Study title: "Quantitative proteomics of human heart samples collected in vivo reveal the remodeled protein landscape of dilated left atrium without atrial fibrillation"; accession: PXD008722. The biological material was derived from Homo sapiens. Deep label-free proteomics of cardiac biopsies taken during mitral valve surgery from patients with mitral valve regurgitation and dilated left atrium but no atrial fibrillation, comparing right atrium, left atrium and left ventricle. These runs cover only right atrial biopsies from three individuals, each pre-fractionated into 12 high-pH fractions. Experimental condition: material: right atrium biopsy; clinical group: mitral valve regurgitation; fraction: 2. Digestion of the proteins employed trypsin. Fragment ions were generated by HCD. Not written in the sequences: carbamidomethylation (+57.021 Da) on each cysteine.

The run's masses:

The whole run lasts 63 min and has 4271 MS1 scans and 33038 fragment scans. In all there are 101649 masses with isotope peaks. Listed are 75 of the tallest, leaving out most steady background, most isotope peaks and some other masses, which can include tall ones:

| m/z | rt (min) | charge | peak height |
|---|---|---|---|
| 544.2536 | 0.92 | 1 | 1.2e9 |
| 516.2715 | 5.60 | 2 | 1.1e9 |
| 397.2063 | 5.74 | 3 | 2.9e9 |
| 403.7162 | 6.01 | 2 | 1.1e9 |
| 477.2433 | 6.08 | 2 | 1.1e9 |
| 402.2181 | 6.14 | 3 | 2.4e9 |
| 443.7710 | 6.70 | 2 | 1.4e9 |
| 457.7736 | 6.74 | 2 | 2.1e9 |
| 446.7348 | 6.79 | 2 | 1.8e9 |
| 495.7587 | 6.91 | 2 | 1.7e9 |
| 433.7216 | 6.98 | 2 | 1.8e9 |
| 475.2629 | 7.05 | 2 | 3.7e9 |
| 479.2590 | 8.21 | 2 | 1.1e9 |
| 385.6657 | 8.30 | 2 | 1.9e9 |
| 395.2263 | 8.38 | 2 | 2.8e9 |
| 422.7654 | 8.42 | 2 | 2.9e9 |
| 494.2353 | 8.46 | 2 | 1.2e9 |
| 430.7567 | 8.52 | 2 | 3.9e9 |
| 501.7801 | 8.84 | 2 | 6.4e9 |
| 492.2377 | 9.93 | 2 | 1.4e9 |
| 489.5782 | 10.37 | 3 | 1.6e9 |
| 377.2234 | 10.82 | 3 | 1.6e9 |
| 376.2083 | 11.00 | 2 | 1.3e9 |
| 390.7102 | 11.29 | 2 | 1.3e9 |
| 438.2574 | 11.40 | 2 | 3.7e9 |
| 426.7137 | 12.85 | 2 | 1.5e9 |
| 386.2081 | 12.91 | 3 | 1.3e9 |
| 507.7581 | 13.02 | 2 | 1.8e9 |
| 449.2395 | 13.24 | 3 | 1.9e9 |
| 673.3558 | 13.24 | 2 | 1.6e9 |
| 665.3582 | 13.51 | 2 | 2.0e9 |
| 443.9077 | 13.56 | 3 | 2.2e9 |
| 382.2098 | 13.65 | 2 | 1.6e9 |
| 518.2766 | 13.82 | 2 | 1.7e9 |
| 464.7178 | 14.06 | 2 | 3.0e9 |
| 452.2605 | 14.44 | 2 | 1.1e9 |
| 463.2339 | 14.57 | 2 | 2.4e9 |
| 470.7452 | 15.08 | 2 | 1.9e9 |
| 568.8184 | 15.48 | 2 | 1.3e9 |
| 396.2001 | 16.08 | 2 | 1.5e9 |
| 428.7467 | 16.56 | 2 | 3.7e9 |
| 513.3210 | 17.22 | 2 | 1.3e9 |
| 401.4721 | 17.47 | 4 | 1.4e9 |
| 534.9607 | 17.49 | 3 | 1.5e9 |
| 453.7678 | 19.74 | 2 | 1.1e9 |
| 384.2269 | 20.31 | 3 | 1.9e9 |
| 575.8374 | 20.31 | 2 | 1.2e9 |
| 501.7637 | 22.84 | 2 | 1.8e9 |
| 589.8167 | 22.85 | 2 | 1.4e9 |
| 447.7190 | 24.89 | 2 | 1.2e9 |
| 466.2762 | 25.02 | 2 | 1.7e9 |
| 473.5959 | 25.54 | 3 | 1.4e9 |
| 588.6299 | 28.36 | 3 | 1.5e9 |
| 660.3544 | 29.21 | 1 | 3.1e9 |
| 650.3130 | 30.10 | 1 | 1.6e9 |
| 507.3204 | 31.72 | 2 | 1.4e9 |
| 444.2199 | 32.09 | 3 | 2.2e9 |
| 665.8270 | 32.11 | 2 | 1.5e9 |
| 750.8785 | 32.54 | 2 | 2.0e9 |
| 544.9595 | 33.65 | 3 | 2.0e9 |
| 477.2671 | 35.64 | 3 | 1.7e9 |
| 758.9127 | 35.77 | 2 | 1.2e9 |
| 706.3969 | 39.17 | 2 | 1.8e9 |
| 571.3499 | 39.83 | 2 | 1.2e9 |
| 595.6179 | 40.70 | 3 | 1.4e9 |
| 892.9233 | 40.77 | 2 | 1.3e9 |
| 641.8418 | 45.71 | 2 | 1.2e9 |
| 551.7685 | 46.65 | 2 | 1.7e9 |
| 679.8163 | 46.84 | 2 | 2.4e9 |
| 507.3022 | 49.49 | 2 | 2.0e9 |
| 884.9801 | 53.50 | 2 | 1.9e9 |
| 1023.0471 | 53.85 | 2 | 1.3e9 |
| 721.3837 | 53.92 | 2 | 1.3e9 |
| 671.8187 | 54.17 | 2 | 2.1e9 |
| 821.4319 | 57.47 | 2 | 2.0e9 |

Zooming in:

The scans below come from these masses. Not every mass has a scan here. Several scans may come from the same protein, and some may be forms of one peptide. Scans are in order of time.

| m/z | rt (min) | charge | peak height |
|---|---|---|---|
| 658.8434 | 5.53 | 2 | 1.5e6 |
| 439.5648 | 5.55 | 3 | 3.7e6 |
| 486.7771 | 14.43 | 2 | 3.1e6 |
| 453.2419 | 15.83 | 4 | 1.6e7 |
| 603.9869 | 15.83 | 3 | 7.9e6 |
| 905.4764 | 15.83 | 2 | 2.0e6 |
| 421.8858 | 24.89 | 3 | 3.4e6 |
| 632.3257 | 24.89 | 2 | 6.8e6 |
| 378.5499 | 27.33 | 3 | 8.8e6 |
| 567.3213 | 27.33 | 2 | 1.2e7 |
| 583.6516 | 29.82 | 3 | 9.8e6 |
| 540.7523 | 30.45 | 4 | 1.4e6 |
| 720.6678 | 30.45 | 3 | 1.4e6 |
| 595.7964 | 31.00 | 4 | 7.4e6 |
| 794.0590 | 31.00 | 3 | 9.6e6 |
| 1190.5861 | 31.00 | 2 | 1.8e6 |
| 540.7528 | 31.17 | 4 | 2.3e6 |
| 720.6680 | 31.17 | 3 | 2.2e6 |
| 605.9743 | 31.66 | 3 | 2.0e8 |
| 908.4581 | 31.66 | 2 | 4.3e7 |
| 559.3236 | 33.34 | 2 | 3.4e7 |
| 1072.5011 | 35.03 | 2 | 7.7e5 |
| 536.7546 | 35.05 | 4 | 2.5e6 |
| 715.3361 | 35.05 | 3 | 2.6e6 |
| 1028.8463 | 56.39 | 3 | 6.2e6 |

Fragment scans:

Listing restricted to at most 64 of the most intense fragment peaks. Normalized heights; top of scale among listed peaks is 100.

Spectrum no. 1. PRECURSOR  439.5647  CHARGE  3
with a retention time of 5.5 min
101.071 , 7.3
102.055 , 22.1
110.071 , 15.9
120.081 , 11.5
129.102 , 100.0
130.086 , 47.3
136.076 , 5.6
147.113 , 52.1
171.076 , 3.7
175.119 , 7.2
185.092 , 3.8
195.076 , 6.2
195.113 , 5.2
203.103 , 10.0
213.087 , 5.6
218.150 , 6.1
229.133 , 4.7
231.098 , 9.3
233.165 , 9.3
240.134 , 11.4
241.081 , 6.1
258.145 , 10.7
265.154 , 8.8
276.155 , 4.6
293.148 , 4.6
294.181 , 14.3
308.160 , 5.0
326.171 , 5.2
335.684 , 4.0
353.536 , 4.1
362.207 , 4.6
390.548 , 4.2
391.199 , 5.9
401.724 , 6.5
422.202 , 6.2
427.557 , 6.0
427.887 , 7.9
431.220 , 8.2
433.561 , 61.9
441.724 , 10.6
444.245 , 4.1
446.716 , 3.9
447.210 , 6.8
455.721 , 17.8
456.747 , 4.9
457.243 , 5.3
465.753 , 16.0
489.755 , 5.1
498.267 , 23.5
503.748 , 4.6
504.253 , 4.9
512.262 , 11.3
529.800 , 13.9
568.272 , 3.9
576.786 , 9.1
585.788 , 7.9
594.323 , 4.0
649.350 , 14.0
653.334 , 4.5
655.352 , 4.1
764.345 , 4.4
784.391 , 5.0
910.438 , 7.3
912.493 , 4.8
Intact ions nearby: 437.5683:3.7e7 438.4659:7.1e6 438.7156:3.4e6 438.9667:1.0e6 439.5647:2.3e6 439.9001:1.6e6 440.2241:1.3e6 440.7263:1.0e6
Peak labels:
147.113 y1
276.155 y2
401.724 y6++
465.753 y7++
529.800 y8++
353.536 y8+++
594.323 y9++
585.788 b9++
129.102 y1-H2O
130.086 y1-NH3
258.145 y2-H2O
912.493 y7-H2O
456.747 y7-H2O++
457.243 y7-NH3++
241.081 b2-H2O
185.092 b3-H2O++
653.334 b5-H2O
391.199 b6-H2O++
910.438 b7-H2O
455.721 b7-H2O++
512.262 b8-H2O++
576.786 b9-H2O++
102.055 a1
231.098 a2
433.561 precursor-H2O+++
101.071 imm Q
Likeliest peptide: EEKQRQELEK
Estimated confidence: confident

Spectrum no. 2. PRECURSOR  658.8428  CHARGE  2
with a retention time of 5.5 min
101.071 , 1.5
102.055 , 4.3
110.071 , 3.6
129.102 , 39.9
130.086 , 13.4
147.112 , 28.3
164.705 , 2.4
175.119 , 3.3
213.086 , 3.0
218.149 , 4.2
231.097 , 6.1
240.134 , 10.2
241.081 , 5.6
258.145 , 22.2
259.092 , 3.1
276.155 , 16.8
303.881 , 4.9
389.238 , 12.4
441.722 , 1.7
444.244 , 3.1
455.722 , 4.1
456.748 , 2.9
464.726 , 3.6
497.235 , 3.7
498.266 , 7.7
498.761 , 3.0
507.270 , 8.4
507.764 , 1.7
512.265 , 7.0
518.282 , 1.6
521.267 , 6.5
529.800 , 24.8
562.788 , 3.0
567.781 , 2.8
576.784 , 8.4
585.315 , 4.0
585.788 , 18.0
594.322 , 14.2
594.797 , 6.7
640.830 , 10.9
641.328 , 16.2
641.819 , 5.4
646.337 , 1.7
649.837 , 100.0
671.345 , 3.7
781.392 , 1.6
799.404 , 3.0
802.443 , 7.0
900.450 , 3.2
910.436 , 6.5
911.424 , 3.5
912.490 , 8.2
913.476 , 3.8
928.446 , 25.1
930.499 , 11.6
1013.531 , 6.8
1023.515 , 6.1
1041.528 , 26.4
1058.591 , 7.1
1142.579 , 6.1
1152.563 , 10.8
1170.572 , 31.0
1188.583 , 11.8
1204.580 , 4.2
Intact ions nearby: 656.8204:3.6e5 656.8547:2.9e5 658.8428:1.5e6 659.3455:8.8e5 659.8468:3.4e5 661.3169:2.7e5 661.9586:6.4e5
Same neutral mass as scan 1, in a different charge state and at about the same time. Shared peaks include scan 1's b9++, y1, y2, y8++ and y9++.
Peak labels:
147.112 y1
276.155 y2
389.238 y3
518.282 y4
646.337 y5
802.443 y6
930.499 y7
1058.591 y8
529.800 y8++
594.322 y9++
259.092 b2
671.345 b5
799.404 b6
928.446 b7
464.726 b7++
1041.528 b8
521.267 b8++
1170.572 b9
585.788 b9++
129.102 y1-H2O
130.086 y1-NH3
258.145 y2-H2O
912.490 y7-H2O
913.476 y7-NH3
456.748 y7-H2O++
585.315 y9-H2O++
241.081 b2-H2O
497.235 b4-H2O
781.392 b6-H2O
910.436 b7-H2O
911.424 b7-NH3
455.722 b7-H2O++
1023.515 b8-H2O
512.265 b8-H2O++
1152.563 b9-H2O
576.784 b9-H2O++
102.055 a1
231.097 a2
900.450 a7
1013.531 a8
1142.579 a9
649.837 precursor-H2O++
101.071 imm Q
Likeliest peptide: EEKQRQELEK
Estimated confidence: confident

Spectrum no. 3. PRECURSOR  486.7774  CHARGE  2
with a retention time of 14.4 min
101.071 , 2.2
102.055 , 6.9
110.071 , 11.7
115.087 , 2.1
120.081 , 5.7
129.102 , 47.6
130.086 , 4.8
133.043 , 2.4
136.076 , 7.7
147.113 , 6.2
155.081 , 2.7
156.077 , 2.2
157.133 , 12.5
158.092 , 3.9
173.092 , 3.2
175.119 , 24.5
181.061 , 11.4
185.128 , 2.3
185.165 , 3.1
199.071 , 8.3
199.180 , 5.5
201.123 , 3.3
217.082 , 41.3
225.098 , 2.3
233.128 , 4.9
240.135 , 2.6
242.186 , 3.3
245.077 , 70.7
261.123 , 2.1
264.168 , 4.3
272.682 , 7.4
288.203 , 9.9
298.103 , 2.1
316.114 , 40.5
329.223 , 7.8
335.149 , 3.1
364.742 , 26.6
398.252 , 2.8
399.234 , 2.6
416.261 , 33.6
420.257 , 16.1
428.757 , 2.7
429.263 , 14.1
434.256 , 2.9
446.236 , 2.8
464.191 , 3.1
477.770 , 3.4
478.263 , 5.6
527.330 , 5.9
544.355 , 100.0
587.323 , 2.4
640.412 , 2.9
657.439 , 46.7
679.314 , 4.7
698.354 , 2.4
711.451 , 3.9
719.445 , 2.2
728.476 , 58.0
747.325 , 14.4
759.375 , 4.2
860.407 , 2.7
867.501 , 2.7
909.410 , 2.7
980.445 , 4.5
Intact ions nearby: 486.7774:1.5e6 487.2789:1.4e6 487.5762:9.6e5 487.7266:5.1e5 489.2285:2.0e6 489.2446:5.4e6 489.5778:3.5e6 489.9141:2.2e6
Peak labels:
175.119 y1
288.203 y2
416.261 y3
544.355 y4
272.682 y4++
657.439 y5
329.223 y5++
728.476 y6
364.742 y6++
429.263 y7++
245.077 b2
316.114 b3
158.092 y1-NH3
398.252 y3-H2O
399.234 y3-NH3
527.330 y4-NH3
264.168 y4-NH3++
640.412 y5-NH3
711.451 y6-NH3
420.257 y7-H2O++
298.103 b3-H2O
217.082 a2
477.770 precursor-H2O++
478.263 precursor-NH3++
157.133 int(AI-CO)
185.128 int(AI)
242.186 int(IK)
101.071 imm Q
102.055 imm E
Likeliest peptide: DEAIKQLR
Estimated confidence: confident

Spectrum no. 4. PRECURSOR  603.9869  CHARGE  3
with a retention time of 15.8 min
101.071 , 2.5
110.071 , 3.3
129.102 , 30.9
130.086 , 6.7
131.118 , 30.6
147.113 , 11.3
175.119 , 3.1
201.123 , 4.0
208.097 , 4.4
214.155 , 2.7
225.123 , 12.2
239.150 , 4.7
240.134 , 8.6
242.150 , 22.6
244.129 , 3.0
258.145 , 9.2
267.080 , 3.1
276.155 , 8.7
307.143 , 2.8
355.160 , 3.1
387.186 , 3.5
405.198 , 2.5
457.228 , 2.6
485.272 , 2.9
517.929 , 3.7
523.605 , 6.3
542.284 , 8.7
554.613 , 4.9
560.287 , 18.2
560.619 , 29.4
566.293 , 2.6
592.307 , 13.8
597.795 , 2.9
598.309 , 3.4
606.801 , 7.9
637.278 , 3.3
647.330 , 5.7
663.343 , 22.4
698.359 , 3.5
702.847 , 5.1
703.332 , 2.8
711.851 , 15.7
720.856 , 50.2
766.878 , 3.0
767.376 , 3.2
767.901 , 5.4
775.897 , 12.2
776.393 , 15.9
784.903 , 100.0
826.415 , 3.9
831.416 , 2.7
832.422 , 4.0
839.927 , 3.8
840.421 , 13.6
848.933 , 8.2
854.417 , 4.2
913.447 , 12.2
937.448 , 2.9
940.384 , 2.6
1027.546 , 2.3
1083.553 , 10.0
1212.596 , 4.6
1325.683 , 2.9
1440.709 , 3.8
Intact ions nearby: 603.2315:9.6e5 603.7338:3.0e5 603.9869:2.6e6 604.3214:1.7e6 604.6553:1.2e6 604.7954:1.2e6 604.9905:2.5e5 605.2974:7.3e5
Peak labels:
147.113 y1
276.155 y2
405.198 y3
698.359 y5
826.415 y6
913.447 y7
457.228 y7++
1083.553 y9
542.284 y9++
1212.596 y10
606.801 y10++
1325.683 y11
663.343 y11++
1440.709 y12
720.856 y12++
784.903 y13++
523.605 y13+++
848.933 y14++
566.293 y14+++
242.150 b2
485.272 b4
767.901 b13++
832.422 b14++
129.102 y1-H2O
130.086 y1-NH3
258.145 y2-H2O
387.186 y3-H2O
597.795 y10-H2O++
711.851 y12-H2O++
775.897 y13-H2O++
776.393 y13-NH3++
839.927 y14-H2O++
840.421 y14-NH3++
225.123 b2-NH3
214.155 a2
598.309 precursor-NH3+++
201.123 int(LS)
244.129 int(KD)
101.071 imm Q
110.071 imm H
Likeliest peptide: LQKDLEGLSQRHEEK
Estimated confidence: confident

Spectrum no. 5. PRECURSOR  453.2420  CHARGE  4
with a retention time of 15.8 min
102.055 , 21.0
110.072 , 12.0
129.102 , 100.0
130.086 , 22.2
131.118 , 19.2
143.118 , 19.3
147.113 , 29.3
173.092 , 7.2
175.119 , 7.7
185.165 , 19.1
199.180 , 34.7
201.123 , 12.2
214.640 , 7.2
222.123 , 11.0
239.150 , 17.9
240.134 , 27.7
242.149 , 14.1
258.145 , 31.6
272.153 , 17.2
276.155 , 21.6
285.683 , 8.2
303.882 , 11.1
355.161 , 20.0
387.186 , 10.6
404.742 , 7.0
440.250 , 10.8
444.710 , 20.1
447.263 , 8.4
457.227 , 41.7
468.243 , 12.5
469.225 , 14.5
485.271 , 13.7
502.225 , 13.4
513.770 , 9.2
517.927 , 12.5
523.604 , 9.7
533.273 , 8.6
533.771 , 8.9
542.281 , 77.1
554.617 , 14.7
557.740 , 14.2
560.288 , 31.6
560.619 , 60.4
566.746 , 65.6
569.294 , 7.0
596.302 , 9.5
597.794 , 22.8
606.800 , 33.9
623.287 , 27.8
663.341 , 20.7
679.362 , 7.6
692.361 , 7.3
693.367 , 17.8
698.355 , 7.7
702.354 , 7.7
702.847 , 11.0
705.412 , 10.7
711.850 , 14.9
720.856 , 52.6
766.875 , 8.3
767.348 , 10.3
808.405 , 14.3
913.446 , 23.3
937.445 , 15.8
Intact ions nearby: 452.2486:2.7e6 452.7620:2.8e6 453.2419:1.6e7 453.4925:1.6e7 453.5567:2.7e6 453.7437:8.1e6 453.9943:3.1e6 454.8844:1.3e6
Same neutral mass as scan 4, in a different charge state and at about the same time. Recurring here: that scan's y5, y7, y7++, y9++, y10++, y11++, y12++ and y13+++.
Peak labels:
147.113 y1
276.155 y2
698.355 y5
913.446 y7
457.227 y7++
513.770 y8++
542.281 y9++
606.800 y10++
663.341 y11++
720.856 y12++
523.604 y13+++
242.149 b2
485.271 b4
129.102 y1-H2O
130.086 y1-NH3
258.145 y2-H2O
387.186 y3-H2O
808.405 y6-H2O
533.273 y9-H2O++
533.771 y9-NH3++
597.794 y10-H2O++
711.850 y12-H2O++
468.243 b4-NH3
440.250 b8-H2O++
201.123 int(LS)
102.055 imm E
110.072 imm H
Likeliest peptide: LQKDLEGLSQRHEEK
Estimated confidence: confident

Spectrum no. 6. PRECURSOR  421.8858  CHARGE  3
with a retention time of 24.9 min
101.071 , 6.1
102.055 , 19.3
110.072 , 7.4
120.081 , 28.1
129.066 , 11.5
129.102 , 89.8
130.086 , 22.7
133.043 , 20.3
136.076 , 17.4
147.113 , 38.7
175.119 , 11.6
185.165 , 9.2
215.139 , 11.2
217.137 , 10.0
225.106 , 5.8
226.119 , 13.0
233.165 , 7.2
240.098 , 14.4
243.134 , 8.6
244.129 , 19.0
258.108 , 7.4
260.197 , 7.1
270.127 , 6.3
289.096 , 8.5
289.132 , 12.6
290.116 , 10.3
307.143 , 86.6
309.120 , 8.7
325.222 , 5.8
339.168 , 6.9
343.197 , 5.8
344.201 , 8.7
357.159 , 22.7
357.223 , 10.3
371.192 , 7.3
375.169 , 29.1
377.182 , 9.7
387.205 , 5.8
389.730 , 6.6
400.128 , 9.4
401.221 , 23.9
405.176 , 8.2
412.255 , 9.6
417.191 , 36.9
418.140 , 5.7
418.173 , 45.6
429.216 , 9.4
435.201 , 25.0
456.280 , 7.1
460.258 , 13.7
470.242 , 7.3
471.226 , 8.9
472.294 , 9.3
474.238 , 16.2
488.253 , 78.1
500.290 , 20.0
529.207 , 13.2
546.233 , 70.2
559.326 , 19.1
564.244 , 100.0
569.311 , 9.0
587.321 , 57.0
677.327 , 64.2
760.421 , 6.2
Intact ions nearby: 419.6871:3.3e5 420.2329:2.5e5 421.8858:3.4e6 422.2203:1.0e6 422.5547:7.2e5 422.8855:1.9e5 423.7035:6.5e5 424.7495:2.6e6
Peak labels:
147.113 y1
307.143 y2
435.201 y3
564.244 y4
677.327 y5
339.168 y5++
244.129 b2
375.169 b3
488.253 b4
587.321 b5
129.102 y1-H2O
130.086 y1-NH3
289.132 y2-H2O
290.116 y2-NH3
417.191 y3-H2O
418.173 y3-NH3
546.233 y4-H2O
226.119 b2-H2O
357.159 b3-H2O
470.242 b4-H2O
471.226 b4-NH3
569.311 b5-H2O
460.258 a4
559.326 a5
215.139 int(IE-CO)
240.098 int(EQ-H2O)
243.134 int(IE)
258.108 int(EQ)
289.096 int(QC)
344.201 int(MLV)
371.192 int(IEQ)
400.128 int(EQC-H2O)
418.140 int(EQC)
472.294 int(KMLV)
101.071 imm Q
102.055 imm E
133.043 imm C(cam)
Likeliest peptide: DKMLVIEQCK
Estimated confidence: confident

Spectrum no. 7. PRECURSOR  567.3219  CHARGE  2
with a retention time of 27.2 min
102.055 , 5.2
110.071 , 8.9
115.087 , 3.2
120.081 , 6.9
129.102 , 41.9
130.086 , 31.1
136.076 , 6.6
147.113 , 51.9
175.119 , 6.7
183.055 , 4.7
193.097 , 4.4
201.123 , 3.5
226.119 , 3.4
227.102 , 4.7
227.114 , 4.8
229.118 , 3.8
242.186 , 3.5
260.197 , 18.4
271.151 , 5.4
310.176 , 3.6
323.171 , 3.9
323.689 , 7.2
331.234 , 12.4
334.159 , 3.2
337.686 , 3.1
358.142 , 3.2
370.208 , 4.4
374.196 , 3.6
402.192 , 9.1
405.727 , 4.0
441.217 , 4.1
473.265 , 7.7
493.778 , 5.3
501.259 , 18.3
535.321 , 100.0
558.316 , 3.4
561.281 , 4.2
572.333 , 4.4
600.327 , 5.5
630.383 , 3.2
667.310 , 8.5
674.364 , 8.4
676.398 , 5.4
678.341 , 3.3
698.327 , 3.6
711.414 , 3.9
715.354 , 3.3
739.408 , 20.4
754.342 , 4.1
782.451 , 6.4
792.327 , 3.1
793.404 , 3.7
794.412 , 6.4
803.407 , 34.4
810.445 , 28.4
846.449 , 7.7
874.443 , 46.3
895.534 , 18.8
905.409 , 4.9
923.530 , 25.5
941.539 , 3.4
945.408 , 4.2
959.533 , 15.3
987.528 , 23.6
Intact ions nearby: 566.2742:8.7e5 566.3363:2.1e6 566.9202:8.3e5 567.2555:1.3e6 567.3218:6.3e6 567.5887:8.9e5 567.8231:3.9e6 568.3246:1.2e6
Peak labels:
147.113 y1
260.197 y2
331.234 y3
630.383 y6
561.281 b5
674.364 b6
337.686 b6++
803.407 b7
874.443 b8
987.528 b9
129.102 y1-H2O
130.086 y1-NH3
242.186 y2-H2O
227.114 b2-NH3
739.408 b7-CH4SO
810.445 b8-CH4SO
923.530 b9-CH4SO
846.449 a8
959.533 a9
535.321 precursor-CH4SO++
558.316 precursor-H2O++
102.055 imm E
Likeliest peptide: SRLM(ox)GLEALK
Estimated confidence: confident

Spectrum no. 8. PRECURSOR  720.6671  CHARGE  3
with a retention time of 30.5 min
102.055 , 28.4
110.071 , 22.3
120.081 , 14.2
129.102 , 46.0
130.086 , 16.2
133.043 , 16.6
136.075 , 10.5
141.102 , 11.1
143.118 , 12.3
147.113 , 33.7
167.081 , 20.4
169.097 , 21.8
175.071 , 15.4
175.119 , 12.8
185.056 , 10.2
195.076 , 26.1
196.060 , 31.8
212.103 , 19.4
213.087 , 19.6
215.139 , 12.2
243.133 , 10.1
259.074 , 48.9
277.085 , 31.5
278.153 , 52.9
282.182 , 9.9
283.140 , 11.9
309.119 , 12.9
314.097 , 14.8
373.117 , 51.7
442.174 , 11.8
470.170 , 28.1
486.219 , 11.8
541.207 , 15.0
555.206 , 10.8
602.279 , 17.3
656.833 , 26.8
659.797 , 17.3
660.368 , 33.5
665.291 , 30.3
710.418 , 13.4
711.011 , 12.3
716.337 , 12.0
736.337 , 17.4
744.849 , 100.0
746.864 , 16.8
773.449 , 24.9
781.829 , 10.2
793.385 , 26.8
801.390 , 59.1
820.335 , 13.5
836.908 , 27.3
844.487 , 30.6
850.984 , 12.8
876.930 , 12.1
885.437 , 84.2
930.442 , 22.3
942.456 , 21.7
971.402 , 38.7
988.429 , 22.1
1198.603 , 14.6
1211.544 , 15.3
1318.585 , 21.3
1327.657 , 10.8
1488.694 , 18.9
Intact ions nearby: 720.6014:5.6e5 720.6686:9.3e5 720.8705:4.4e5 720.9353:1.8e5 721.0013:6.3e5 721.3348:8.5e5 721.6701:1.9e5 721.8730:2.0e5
Peak labels:
147.113 y1
278.153 y2
665.291 y6
793.385 y7
930.442 y8
602.279 y10++
1318.585 y11
659.797 y11++
716.337 y12++
1488.694 y13
744.849 y13++
801.390 y14++
836.908 y15++
885.437 y16++
942.456 y17++
277.085 b2
129.102 y1-H2O
130.086 y1-NH3
736.337 y13-NH3++
213.087 b2-CH4SO
259.074 b2-H2O
373.117 b3-H2O
470.170 b4-H2O
541.207 b5-H2O
102.055 a1
141.102 int(PA-CO)
169.097 int(PA)
212.103 int(NP)
282.182 int(PAL)
283.140 int(NPA)
110.071 imm H
133.043 imm C(cam)
Likeliest peptide: EM(ox)NPALGIDCLHKGTNDMK
Estimated confidence: confident

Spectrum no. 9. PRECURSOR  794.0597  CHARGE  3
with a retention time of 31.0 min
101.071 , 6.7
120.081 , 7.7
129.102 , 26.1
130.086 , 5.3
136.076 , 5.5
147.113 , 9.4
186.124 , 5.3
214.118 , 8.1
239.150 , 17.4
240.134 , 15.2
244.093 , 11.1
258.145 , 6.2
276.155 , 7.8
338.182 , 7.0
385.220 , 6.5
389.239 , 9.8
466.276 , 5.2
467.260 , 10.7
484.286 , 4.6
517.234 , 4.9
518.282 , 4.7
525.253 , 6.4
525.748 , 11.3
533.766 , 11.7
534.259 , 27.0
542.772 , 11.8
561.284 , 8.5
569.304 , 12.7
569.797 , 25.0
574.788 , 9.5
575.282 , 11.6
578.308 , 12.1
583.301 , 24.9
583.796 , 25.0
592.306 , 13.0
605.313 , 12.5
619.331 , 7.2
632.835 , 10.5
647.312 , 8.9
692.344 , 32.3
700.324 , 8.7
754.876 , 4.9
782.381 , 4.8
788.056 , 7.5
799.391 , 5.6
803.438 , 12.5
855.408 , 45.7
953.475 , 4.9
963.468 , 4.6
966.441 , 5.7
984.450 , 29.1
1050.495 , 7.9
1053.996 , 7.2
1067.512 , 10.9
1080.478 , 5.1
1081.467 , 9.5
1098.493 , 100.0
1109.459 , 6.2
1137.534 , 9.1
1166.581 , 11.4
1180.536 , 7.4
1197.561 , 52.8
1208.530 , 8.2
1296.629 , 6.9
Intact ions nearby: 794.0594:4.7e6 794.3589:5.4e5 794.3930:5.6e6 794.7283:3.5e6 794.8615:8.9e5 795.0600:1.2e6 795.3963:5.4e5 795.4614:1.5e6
Peak labels:
147.113 y1
276.155 y2
389.239 y3
518.282 y4
605.313 y5
692.344 y6
855.408 y7
984.450 y8
1098.493 y9
1197.561 y10
1296.629 y11
385.220 b3
484.286 b4
542.772 b9++
592.306 b10++
129.102 y1-H2O
130.086 y1-NH3
258.145 y2-H2O
966.441 y8-H2O
1080.478 y9-H2O
1081.467 y9-NH3
1180.536 y10-NH3
1053.996 y18-NH3++
239.150 b2-H2O
240.134 b2-NH3
120.081 b2-H2O++
466.276 b4-H2O
467.260 b4-NH3
953.475 b8-NH3
1067.512 b9-NH3
533.766 b9-H2O++
534.259 b9-NH3++
1166.581 b10-NH3
583.301 b10-H2O++
583.796 b10-NH3++
632.835 b11-H2O++
754.876 b13-NH3++
101.071 a1
788.056 precursor-H2O+++
186.124 int(NV-CO)
214.118 int(NV)
244.093 int(NE)
136.076 imm Y
Likeliest peptide: QKQVKDNENVVNEYSSELEK
Estimated confidence: confident

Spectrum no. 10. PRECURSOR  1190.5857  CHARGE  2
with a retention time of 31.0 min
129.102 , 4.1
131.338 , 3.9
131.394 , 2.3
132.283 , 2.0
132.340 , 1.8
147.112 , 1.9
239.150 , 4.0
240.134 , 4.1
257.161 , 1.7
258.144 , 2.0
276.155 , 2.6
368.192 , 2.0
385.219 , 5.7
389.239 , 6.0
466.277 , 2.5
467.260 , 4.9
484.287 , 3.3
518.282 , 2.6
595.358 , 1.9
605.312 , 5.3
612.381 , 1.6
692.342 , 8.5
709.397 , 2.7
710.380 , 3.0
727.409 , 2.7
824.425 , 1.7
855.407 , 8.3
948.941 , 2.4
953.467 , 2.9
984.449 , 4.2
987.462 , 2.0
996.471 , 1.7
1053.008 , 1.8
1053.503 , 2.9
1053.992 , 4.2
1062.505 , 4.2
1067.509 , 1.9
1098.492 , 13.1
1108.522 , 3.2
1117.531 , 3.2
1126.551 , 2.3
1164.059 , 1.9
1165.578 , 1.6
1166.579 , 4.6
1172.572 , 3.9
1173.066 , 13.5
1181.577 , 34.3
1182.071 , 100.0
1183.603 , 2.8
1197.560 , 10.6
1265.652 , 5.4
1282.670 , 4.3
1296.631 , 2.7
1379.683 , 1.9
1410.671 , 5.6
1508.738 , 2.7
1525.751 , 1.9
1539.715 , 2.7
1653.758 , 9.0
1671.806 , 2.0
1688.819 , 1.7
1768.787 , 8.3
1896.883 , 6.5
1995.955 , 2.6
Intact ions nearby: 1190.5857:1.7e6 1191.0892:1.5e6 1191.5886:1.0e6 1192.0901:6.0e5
Same neutral mass as scan 9, in a different charge state and at about the same time. Shared peaks include scan 9's y4, y5, y6, y7, y8, y9, y10 and y11.
Peak labels:
147.112 y1
276.155 y2
389.239 y3
518.282 y4
605.312 y5
692.342 y6
855.407 y7
984.449 y8
1098.492 y9
1197.560 y10
1296.631 y11
1410.671 y12
1539.715 y13
1653.758 y14
1768.787 y15
1896.883 y16
948.941 y16++
1995.955 y17
1062.505 y18++
1126.551 y19++
257.161 b2
385.219 b3
484.287 b4
612.381 b5
727.409 b6
1183.603 b10
1282.670 b11
1525.751 b13
1688.819 b14
996.471 b17++
1053.008 b18++
1117.531 b19++
129.102 y1-H2O
258.144 y2-H2O
1053.503 y18-H2O++
1053.992 y18-NH3++
239.150 b2-H2O
240.134 b2-NH3
368.192 b3-NH3
466.277 b4-H2O
467.260 b4-NH3
595.358 b5-NH3
709.397 b6-H2O
710.380 b6-NH3
824.425 b7-NH3
953.467 b8-NH3
1067.509 b9-NH3
1166.579 b10-NH3
1265.652 b11-NH3
1379.683 b12-NH3
1508.738 b13-NH3
1671.806 b14-NH3
987.462 b17-H2O++
1108.522 b19-H2O++
1181.577 precursor-H2O++
1182.071 precursor-NH3++
Likeliest peptide: QKQVKDNENVVNEYSSELEK
Estimated confidence: confident

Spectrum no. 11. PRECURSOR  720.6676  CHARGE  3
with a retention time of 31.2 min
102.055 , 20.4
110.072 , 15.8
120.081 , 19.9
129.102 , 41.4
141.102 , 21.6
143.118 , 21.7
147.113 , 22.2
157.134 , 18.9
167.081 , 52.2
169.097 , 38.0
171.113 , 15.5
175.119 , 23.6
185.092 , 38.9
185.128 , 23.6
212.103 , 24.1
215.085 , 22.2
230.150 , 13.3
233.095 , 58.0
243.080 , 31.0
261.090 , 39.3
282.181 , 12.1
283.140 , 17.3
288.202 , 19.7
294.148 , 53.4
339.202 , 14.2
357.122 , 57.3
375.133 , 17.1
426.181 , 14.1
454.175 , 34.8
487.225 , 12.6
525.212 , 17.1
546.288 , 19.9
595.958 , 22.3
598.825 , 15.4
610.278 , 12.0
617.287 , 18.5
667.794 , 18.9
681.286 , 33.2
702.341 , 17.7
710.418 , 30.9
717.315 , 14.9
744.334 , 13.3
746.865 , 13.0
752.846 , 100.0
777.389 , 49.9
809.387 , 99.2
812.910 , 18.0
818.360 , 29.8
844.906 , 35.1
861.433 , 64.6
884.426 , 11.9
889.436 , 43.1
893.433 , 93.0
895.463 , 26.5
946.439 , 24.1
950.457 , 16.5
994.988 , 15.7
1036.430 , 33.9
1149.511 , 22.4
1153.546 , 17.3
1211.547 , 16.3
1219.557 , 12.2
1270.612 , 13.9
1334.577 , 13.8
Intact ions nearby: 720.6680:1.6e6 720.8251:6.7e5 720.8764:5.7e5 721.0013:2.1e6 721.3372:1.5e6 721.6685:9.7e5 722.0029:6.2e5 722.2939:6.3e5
Peak labels:
147.113 y1
294.148 y2
681.286 y6
809.387 y7
946.439 y8
1219.557 y10
610.278 y10++
1334.577 y11
667.794 y11++
752.846 y13++
844.906 y15++
893.433 y16++
595.958 y16+++
950.457 y17++
261.090 b2
375.133 b3
129.102 y1-H2O
230.150 y2-CH4SO
617.287 y6-CH4SO
744.334 y13-NH3++
812.910 y15-CH4SO++
861.433 y16-CH4SO++
884.426 y16-H2O++
243.080 b2-H2O
357.122 b3-H2O
454.175 b4-H2O
525.212 b5-H2O
102.055 a1
233.095 a2
141.102 int(PA-CO)
143.118 int(LG-CO)
157.134 int(AL-CO)
169.097 int(PA)
171.113 int(LG)
185.128 int(AL)
212.103 int(NP)
282.181 int(PAL)
283.140 int(NPA)
339.202 int(PALG)
110.072 imm H
Likeliest peptide: EMNPALGIDCLHKGTNDM(ox)K
Estimated confidence: confident

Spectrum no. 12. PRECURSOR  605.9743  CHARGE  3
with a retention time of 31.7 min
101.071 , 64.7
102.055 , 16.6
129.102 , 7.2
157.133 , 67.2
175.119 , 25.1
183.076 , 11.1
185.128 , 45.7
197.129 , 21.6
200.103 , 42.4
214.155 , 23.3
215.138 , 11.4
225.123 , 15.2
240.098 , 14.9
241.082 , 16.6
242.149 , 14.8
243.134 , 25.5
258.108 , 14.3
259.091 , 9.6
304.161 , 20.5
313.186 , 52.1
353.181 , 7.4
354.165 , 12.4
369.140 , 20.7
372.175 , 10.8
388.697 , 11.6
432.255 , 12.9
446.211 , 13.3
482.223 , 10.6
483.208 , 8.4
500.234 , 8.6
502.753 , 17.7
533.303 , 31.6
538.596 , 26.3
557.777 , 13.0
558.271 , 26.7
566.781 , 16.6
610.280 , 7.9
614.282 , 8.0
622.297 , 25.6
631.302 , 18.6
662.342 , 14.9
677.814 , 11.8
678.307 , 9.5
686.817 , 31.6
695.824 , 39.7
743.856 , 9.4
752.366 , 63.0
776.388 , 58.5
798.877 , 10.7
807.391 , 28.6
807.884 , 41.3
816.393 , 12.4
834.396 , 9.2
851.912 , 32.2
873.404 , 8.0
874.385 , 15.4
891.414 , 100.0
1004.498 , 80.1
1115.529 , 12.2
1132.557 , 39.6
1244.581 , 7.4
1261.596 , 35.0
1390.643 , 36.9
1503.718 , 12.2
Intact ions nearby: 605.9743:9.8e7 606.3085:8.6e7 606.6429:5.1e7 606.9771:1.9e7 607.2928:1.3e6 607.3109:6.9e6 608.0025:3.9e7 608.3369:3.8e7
Peak labels:
175.119 y1
304.161 y2
432.255 y3
533.303 y4
662.342 y5
776.388 y6
388.697 y6++
891.414 y7
446.211 y7++
1004.498 y8
502.753 y8++
1132.557 y9
566.781 y9++
1261.596 y10
631.302 y10++
1390.643 y11
695.824 y11++
1503.718 y12
752.366 y12++
816.393 y13++
851.912 y14++
185.128 b2
313.186 b3
873.404 y7-H2O
874.385 y7-NH3
1115.529 y9-NH3
557.777 y9-H2O++
558.271 y9-NH3++
1244.581 y10-NH3
622.297 y10-H2O++
686.817 y11-H2O++
743.856 y12-NH3++
807.391 y13-H2O++
807.884 y13-NH3++
157.133 a2
200.103 int(AQ)
214.155 int(QL-CO)
215.138 int(LE-CO)
225.123 int(LE-H2O)
240.098 int(EQ-H2O)
241.082 int(EE-H2O)
242.149 int(QL)
243.134 int(LE)
258.108 int(EQ)
259.091 int(EE)
354.165 int(LEE-H2O)
372.175 int(LEE)
500.234 int(QLEE)
101.071 imm Q
102.055 imm E
Likeliest peptide: IAQLEEQLDNETKER
Estimated confidence: confident

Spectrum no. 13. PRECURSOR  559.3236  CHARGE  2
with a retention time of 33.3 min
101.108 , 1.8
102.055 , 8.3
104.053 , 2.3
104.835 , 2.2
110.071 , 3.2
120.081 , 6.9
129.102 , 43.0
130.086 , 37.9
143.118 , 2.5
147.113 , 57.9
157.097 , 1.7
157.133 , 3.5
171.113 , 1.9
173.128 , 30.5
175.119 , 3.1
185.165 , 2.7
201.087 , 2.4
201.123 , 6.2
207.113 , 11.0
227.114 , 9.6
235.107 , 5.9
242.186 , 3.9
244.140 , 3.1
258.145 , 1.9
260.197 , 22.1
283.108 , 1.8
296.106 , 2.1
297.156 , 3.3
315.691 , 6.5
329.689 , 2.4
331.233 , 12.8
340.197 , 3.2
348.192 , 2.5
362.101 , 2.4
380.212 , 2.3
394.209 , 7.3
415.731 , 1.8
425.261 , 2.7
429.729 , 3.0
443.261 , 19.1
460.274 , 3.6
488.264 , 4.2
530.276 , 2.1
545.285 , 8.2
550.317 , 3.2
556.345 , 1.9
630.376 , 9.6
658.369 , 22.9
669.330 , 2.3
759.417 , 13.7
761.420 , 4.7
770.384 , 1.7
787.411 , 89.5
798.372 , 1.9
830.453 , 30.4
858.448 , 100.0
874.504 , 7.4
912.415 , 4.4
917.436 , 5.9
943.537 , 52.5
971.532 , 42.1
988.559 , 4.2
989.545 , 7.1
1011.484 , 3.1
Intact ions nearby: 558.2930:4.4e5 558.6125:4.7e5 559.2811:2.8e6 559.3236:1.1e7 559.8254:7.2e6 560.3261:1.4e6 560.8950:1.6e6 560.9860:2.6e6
Relative to scan 7, this peptide measures about 16.00 Da lighter. Recurring here: scan 7's y1, y2, y3 and y6. Shifted by that mass, divided by the ion's charge: scan 7's b5 to 545.285, b6 to 658.369, b6++ to 329.689, b7 to 787.411, b8 to 858.448.
Peak labels:
147.113 y1
260.197 y2
331.233 y3
460.274 y4
630.376 y6
315.691 y6++
761.420 y7
874.504 y8
244.140 b2
488.264 b4
545.285 b5
658.369 b6
329.689 b6++
787.411 b7
394.209 b7++
858.448 b8
429.729 b8++
971.532 b9
129.102 y1-H2O
130.086 y1-NH3
242.186 y2-H2O
227.114 b2-NH3
340.197 b3-NH3
770.384 b7-NH3
759.417 a7
830.453 a8
943.537 a9
550.317 precursor-H2O++
143.118 int(GL-CO)
171.113 int(GL)
201.087 int(EA)
101.108 imm K
102.055 imm E
104.053 imm M
Likeliest peptide: SRLMGLEALK
Estimated confidence: confident

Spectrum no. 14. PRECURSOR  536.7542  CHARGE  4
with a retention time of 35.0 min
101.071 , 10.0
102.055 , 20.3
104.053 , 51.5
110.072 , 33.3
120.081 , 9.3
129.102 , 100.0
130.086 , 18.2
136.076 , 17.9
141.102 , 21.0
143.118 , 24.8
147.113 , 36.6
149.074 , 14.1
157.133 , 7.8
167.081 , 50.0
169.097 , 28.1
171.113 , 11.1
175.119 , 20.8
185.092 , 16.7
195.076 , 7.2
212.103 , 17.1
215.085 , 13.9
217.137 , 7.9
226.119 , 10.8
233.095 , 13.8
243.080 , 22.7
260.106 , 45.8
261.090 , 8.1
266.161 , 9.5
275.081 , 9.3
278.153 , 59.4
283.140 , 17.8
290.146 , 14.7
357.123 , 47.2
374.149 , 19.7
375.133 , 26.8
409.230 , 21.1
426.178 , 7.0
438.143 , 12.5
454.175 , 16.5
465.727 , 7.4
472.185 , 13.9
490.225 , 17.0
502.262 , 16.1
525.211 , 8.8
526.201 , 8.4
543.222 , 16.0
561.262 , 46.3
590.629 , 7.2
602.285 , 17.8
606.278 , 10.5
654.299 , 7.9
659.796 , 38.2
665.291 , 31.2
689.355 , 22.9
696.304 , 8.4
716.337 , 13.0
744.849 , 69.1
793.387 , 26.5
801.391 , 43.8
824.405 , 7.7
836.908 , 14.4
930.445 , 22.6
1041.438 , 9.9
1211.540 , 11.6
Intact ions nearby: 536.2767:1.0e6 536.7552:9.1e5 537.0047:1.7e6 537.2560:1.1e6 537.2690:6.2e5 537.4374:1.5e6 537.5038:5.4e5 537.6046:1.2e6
Against scan 8, this peptide measures about 15.99 Da lighter. Shared peaks include that scan's y7, y8, y10++, y11++, y12++, y13++, y14++ and y15++. Shifted by that mass: scan 8's b2 to 261.090.
Peak labels:
147.113 y1
278.153 y2
665.291 y6
793.387 y7
930.445 y8
465.727 y8++
602.285 y10++
659.796 y11++
716.337 y12++
744.849 y13++
801.391 y14++
836.908 y15++
590.629 y16+++
261.090 b2
375.133 b3
472.185 b4
543.222 b5
129.102 y1-H2O
130.086 y1-NH3
243.080 b2-H2O
357.123 b3-H2O
454.175 b4-H2O
525.211 b5-H2O
526.201 b5-NH3
696.304 b7-NH3
102.055 a1
233.095 a2
141.102 int(PA-CO)
143.118 int(LG-CO)
169.097 int(PA)
171.113 int(LG)
212.103 int(NP)
266.161 int(HK)
283.140 int(NPA)
104.053 imm M
110.072 imm H
Likeliest peptide: EMNPALGIDCLHKGTNDMK
Estimated confidence: confident

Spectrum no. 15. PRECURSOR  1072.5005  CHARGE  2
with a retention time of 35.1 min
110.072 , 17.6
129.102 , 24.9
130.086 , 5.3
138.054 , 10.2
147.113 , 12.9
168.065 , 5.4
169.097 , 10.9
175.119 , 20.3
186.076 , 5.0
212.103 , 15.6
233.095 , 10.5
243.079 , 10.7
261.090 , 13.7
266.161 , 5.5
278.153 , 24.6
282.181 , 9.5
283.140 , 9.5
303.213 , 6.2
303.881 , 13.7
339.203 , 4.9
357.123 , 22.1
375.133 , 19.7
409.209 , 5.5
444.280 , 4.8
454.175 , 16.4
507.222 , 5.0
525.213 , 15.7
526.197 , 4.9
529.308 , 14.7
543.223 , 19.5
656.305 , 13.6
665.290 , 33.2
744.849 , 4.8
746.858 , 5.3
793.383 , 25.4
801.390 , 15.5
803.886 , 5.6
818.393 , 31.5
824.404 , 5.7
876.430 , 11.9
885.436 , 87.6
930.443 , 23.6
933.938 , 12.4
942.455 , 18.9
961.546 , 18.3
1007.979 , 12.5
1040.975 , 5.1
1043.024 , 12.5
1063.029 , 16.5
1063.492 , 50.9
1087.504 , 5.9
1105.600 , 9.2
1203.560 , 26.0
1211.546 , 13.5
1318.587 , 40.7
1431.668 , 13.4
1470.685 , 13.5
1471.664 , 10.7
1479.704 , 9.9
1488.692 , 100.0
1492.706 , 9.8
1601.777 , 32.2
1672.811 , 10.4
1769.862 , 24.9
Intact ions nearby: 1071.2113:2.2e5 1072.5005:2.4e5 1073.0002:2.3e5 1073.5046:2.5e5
The same neutral mass as scan 14, at another charge and at about the same time. Recurring here: scan 14's b5, y1, y2, y6, y7, y8, y13++ and y14++.
Peak labels:
147.113 y1
278.153 y2
507.222 y4
665.290 y6
793.383 y7
930.443 y8
1203.560 y10
1318.587 y11
1431.668 y12
1488.692 y13
744.849 y13++
1601.777 y14
801.390 y14++
1672.811 y15
1769.862 y16
885.436 y16++
942.455 y17++
1007.979 y18++
261.090 b2
375.133 b3
543.223 b5
656.305 b6
1479.704 b13
129.102 y1-H2O
130.086 y1-NH3
1470.685 y13-H2O
1471.664 y13-NH3
243.079 b2-H2O
357.123 b3-H2O
454.175 b4-H2O
525.213 b5-H2O
526.197 b5-NH3
233.095 a2
1063.492 precursor-H2O++
169.097 int(PA)
212.103 int(NP)
266.161 int(HK)
282.181 int(PAL)
283.140 int(NPA)
339.203 int(PALG)
110.072 imm H
Likeliest peptide: EMNPALGIDCLHKGTNDMK
Estimated confidence: confident

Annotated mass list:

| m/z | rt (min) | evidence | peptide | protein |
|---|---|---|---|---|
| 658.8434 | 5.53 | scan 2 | EEKQRQELEK | MYH9 |
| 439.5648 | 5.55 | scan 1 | EEKQRQELEK | MYH9 |
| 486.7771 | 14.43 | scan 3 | DEAIKQLR | MYH9 |
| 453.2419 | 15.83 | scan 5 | LQKDLEGLSQRHEEK | MYH9 |
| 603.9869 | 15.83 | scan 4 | LQKDLEGLSQRHEEK | MYH9 |
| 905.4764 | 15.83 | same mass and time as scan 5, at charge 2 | LQKDLEGLSQRHEEK | MYH9 |
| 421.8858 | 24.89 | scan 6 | DKMLVIEQCK | CCT5 |
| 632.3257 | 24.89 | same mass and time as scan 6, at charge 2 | DKMLVIEQCK | CCT5 |
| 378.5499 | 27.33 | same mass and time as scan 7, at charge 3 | SRLM(ox)GLEALK | CCT5 |
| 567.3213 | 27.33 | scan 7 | SRLM(ox)GLEALK | CCT5 |
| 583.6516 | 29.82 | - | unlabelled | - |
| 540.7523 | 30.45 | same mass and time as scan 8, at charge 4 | EM(ox)NPALGIDCLHKGTNDMK | CCT5 |
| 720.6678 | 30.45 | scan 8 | EM(ox)NPALGIDCLHKGTNDMK | CCT5 |
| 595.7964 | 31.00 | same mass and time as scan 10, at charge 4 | QKQVKDNENVVNEYSSELEK | FGB |
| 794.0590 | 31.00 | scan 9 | QKQVKDNENVVNEYSSELEK | FGB |
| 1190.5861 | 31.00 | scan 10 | QKQVKDNENVVNEYSSELEK | FGB |
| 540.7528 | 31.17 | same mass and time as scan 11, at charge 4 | EMNPALGIDCLHKGTNDM(ox)K | CCT5 |
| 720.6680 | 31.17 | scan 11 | EMNPALGIDCLHKGTNDM(ox)K | CCT5 |
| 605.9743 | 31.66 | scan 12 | IAQLEEQLDNETKER | MYH9 |
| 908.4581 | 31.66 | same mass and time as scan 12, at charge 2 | IAQLEEQLDNETKER | MYH9 |
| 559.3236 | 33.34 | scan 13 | SRLMGLEALK | CCT5 |
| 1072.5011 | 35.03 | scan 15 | EMNPALGIDCLHKGTNDMK | CCT5 |
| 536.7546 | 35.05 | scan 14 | EMNPALGIDCLHKGTNDMK | CCT5 |
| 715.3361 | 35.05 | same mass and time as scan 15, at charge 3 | EMNPALGIDCLHKGTNDMK | CCT5 |
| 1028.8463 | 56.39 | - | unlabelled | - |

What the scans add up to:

- Scans 1, 2, 3, 4, 5 and 12: 4 peptides of Myosin-9 (MYH9, P35579). These scans cover residues 1039-1048, 1390-1404, 1634-1641 and 1816-1830 of its 1960 residues.
- Scans 6, 7, 8, 11, 13, 14 and 15: 3 peptides of T-complex protein 1 subunit epsilon (CCT5, P48643). These scans cover residues 26-35, 369-378 and 484-502 of its 541 residues.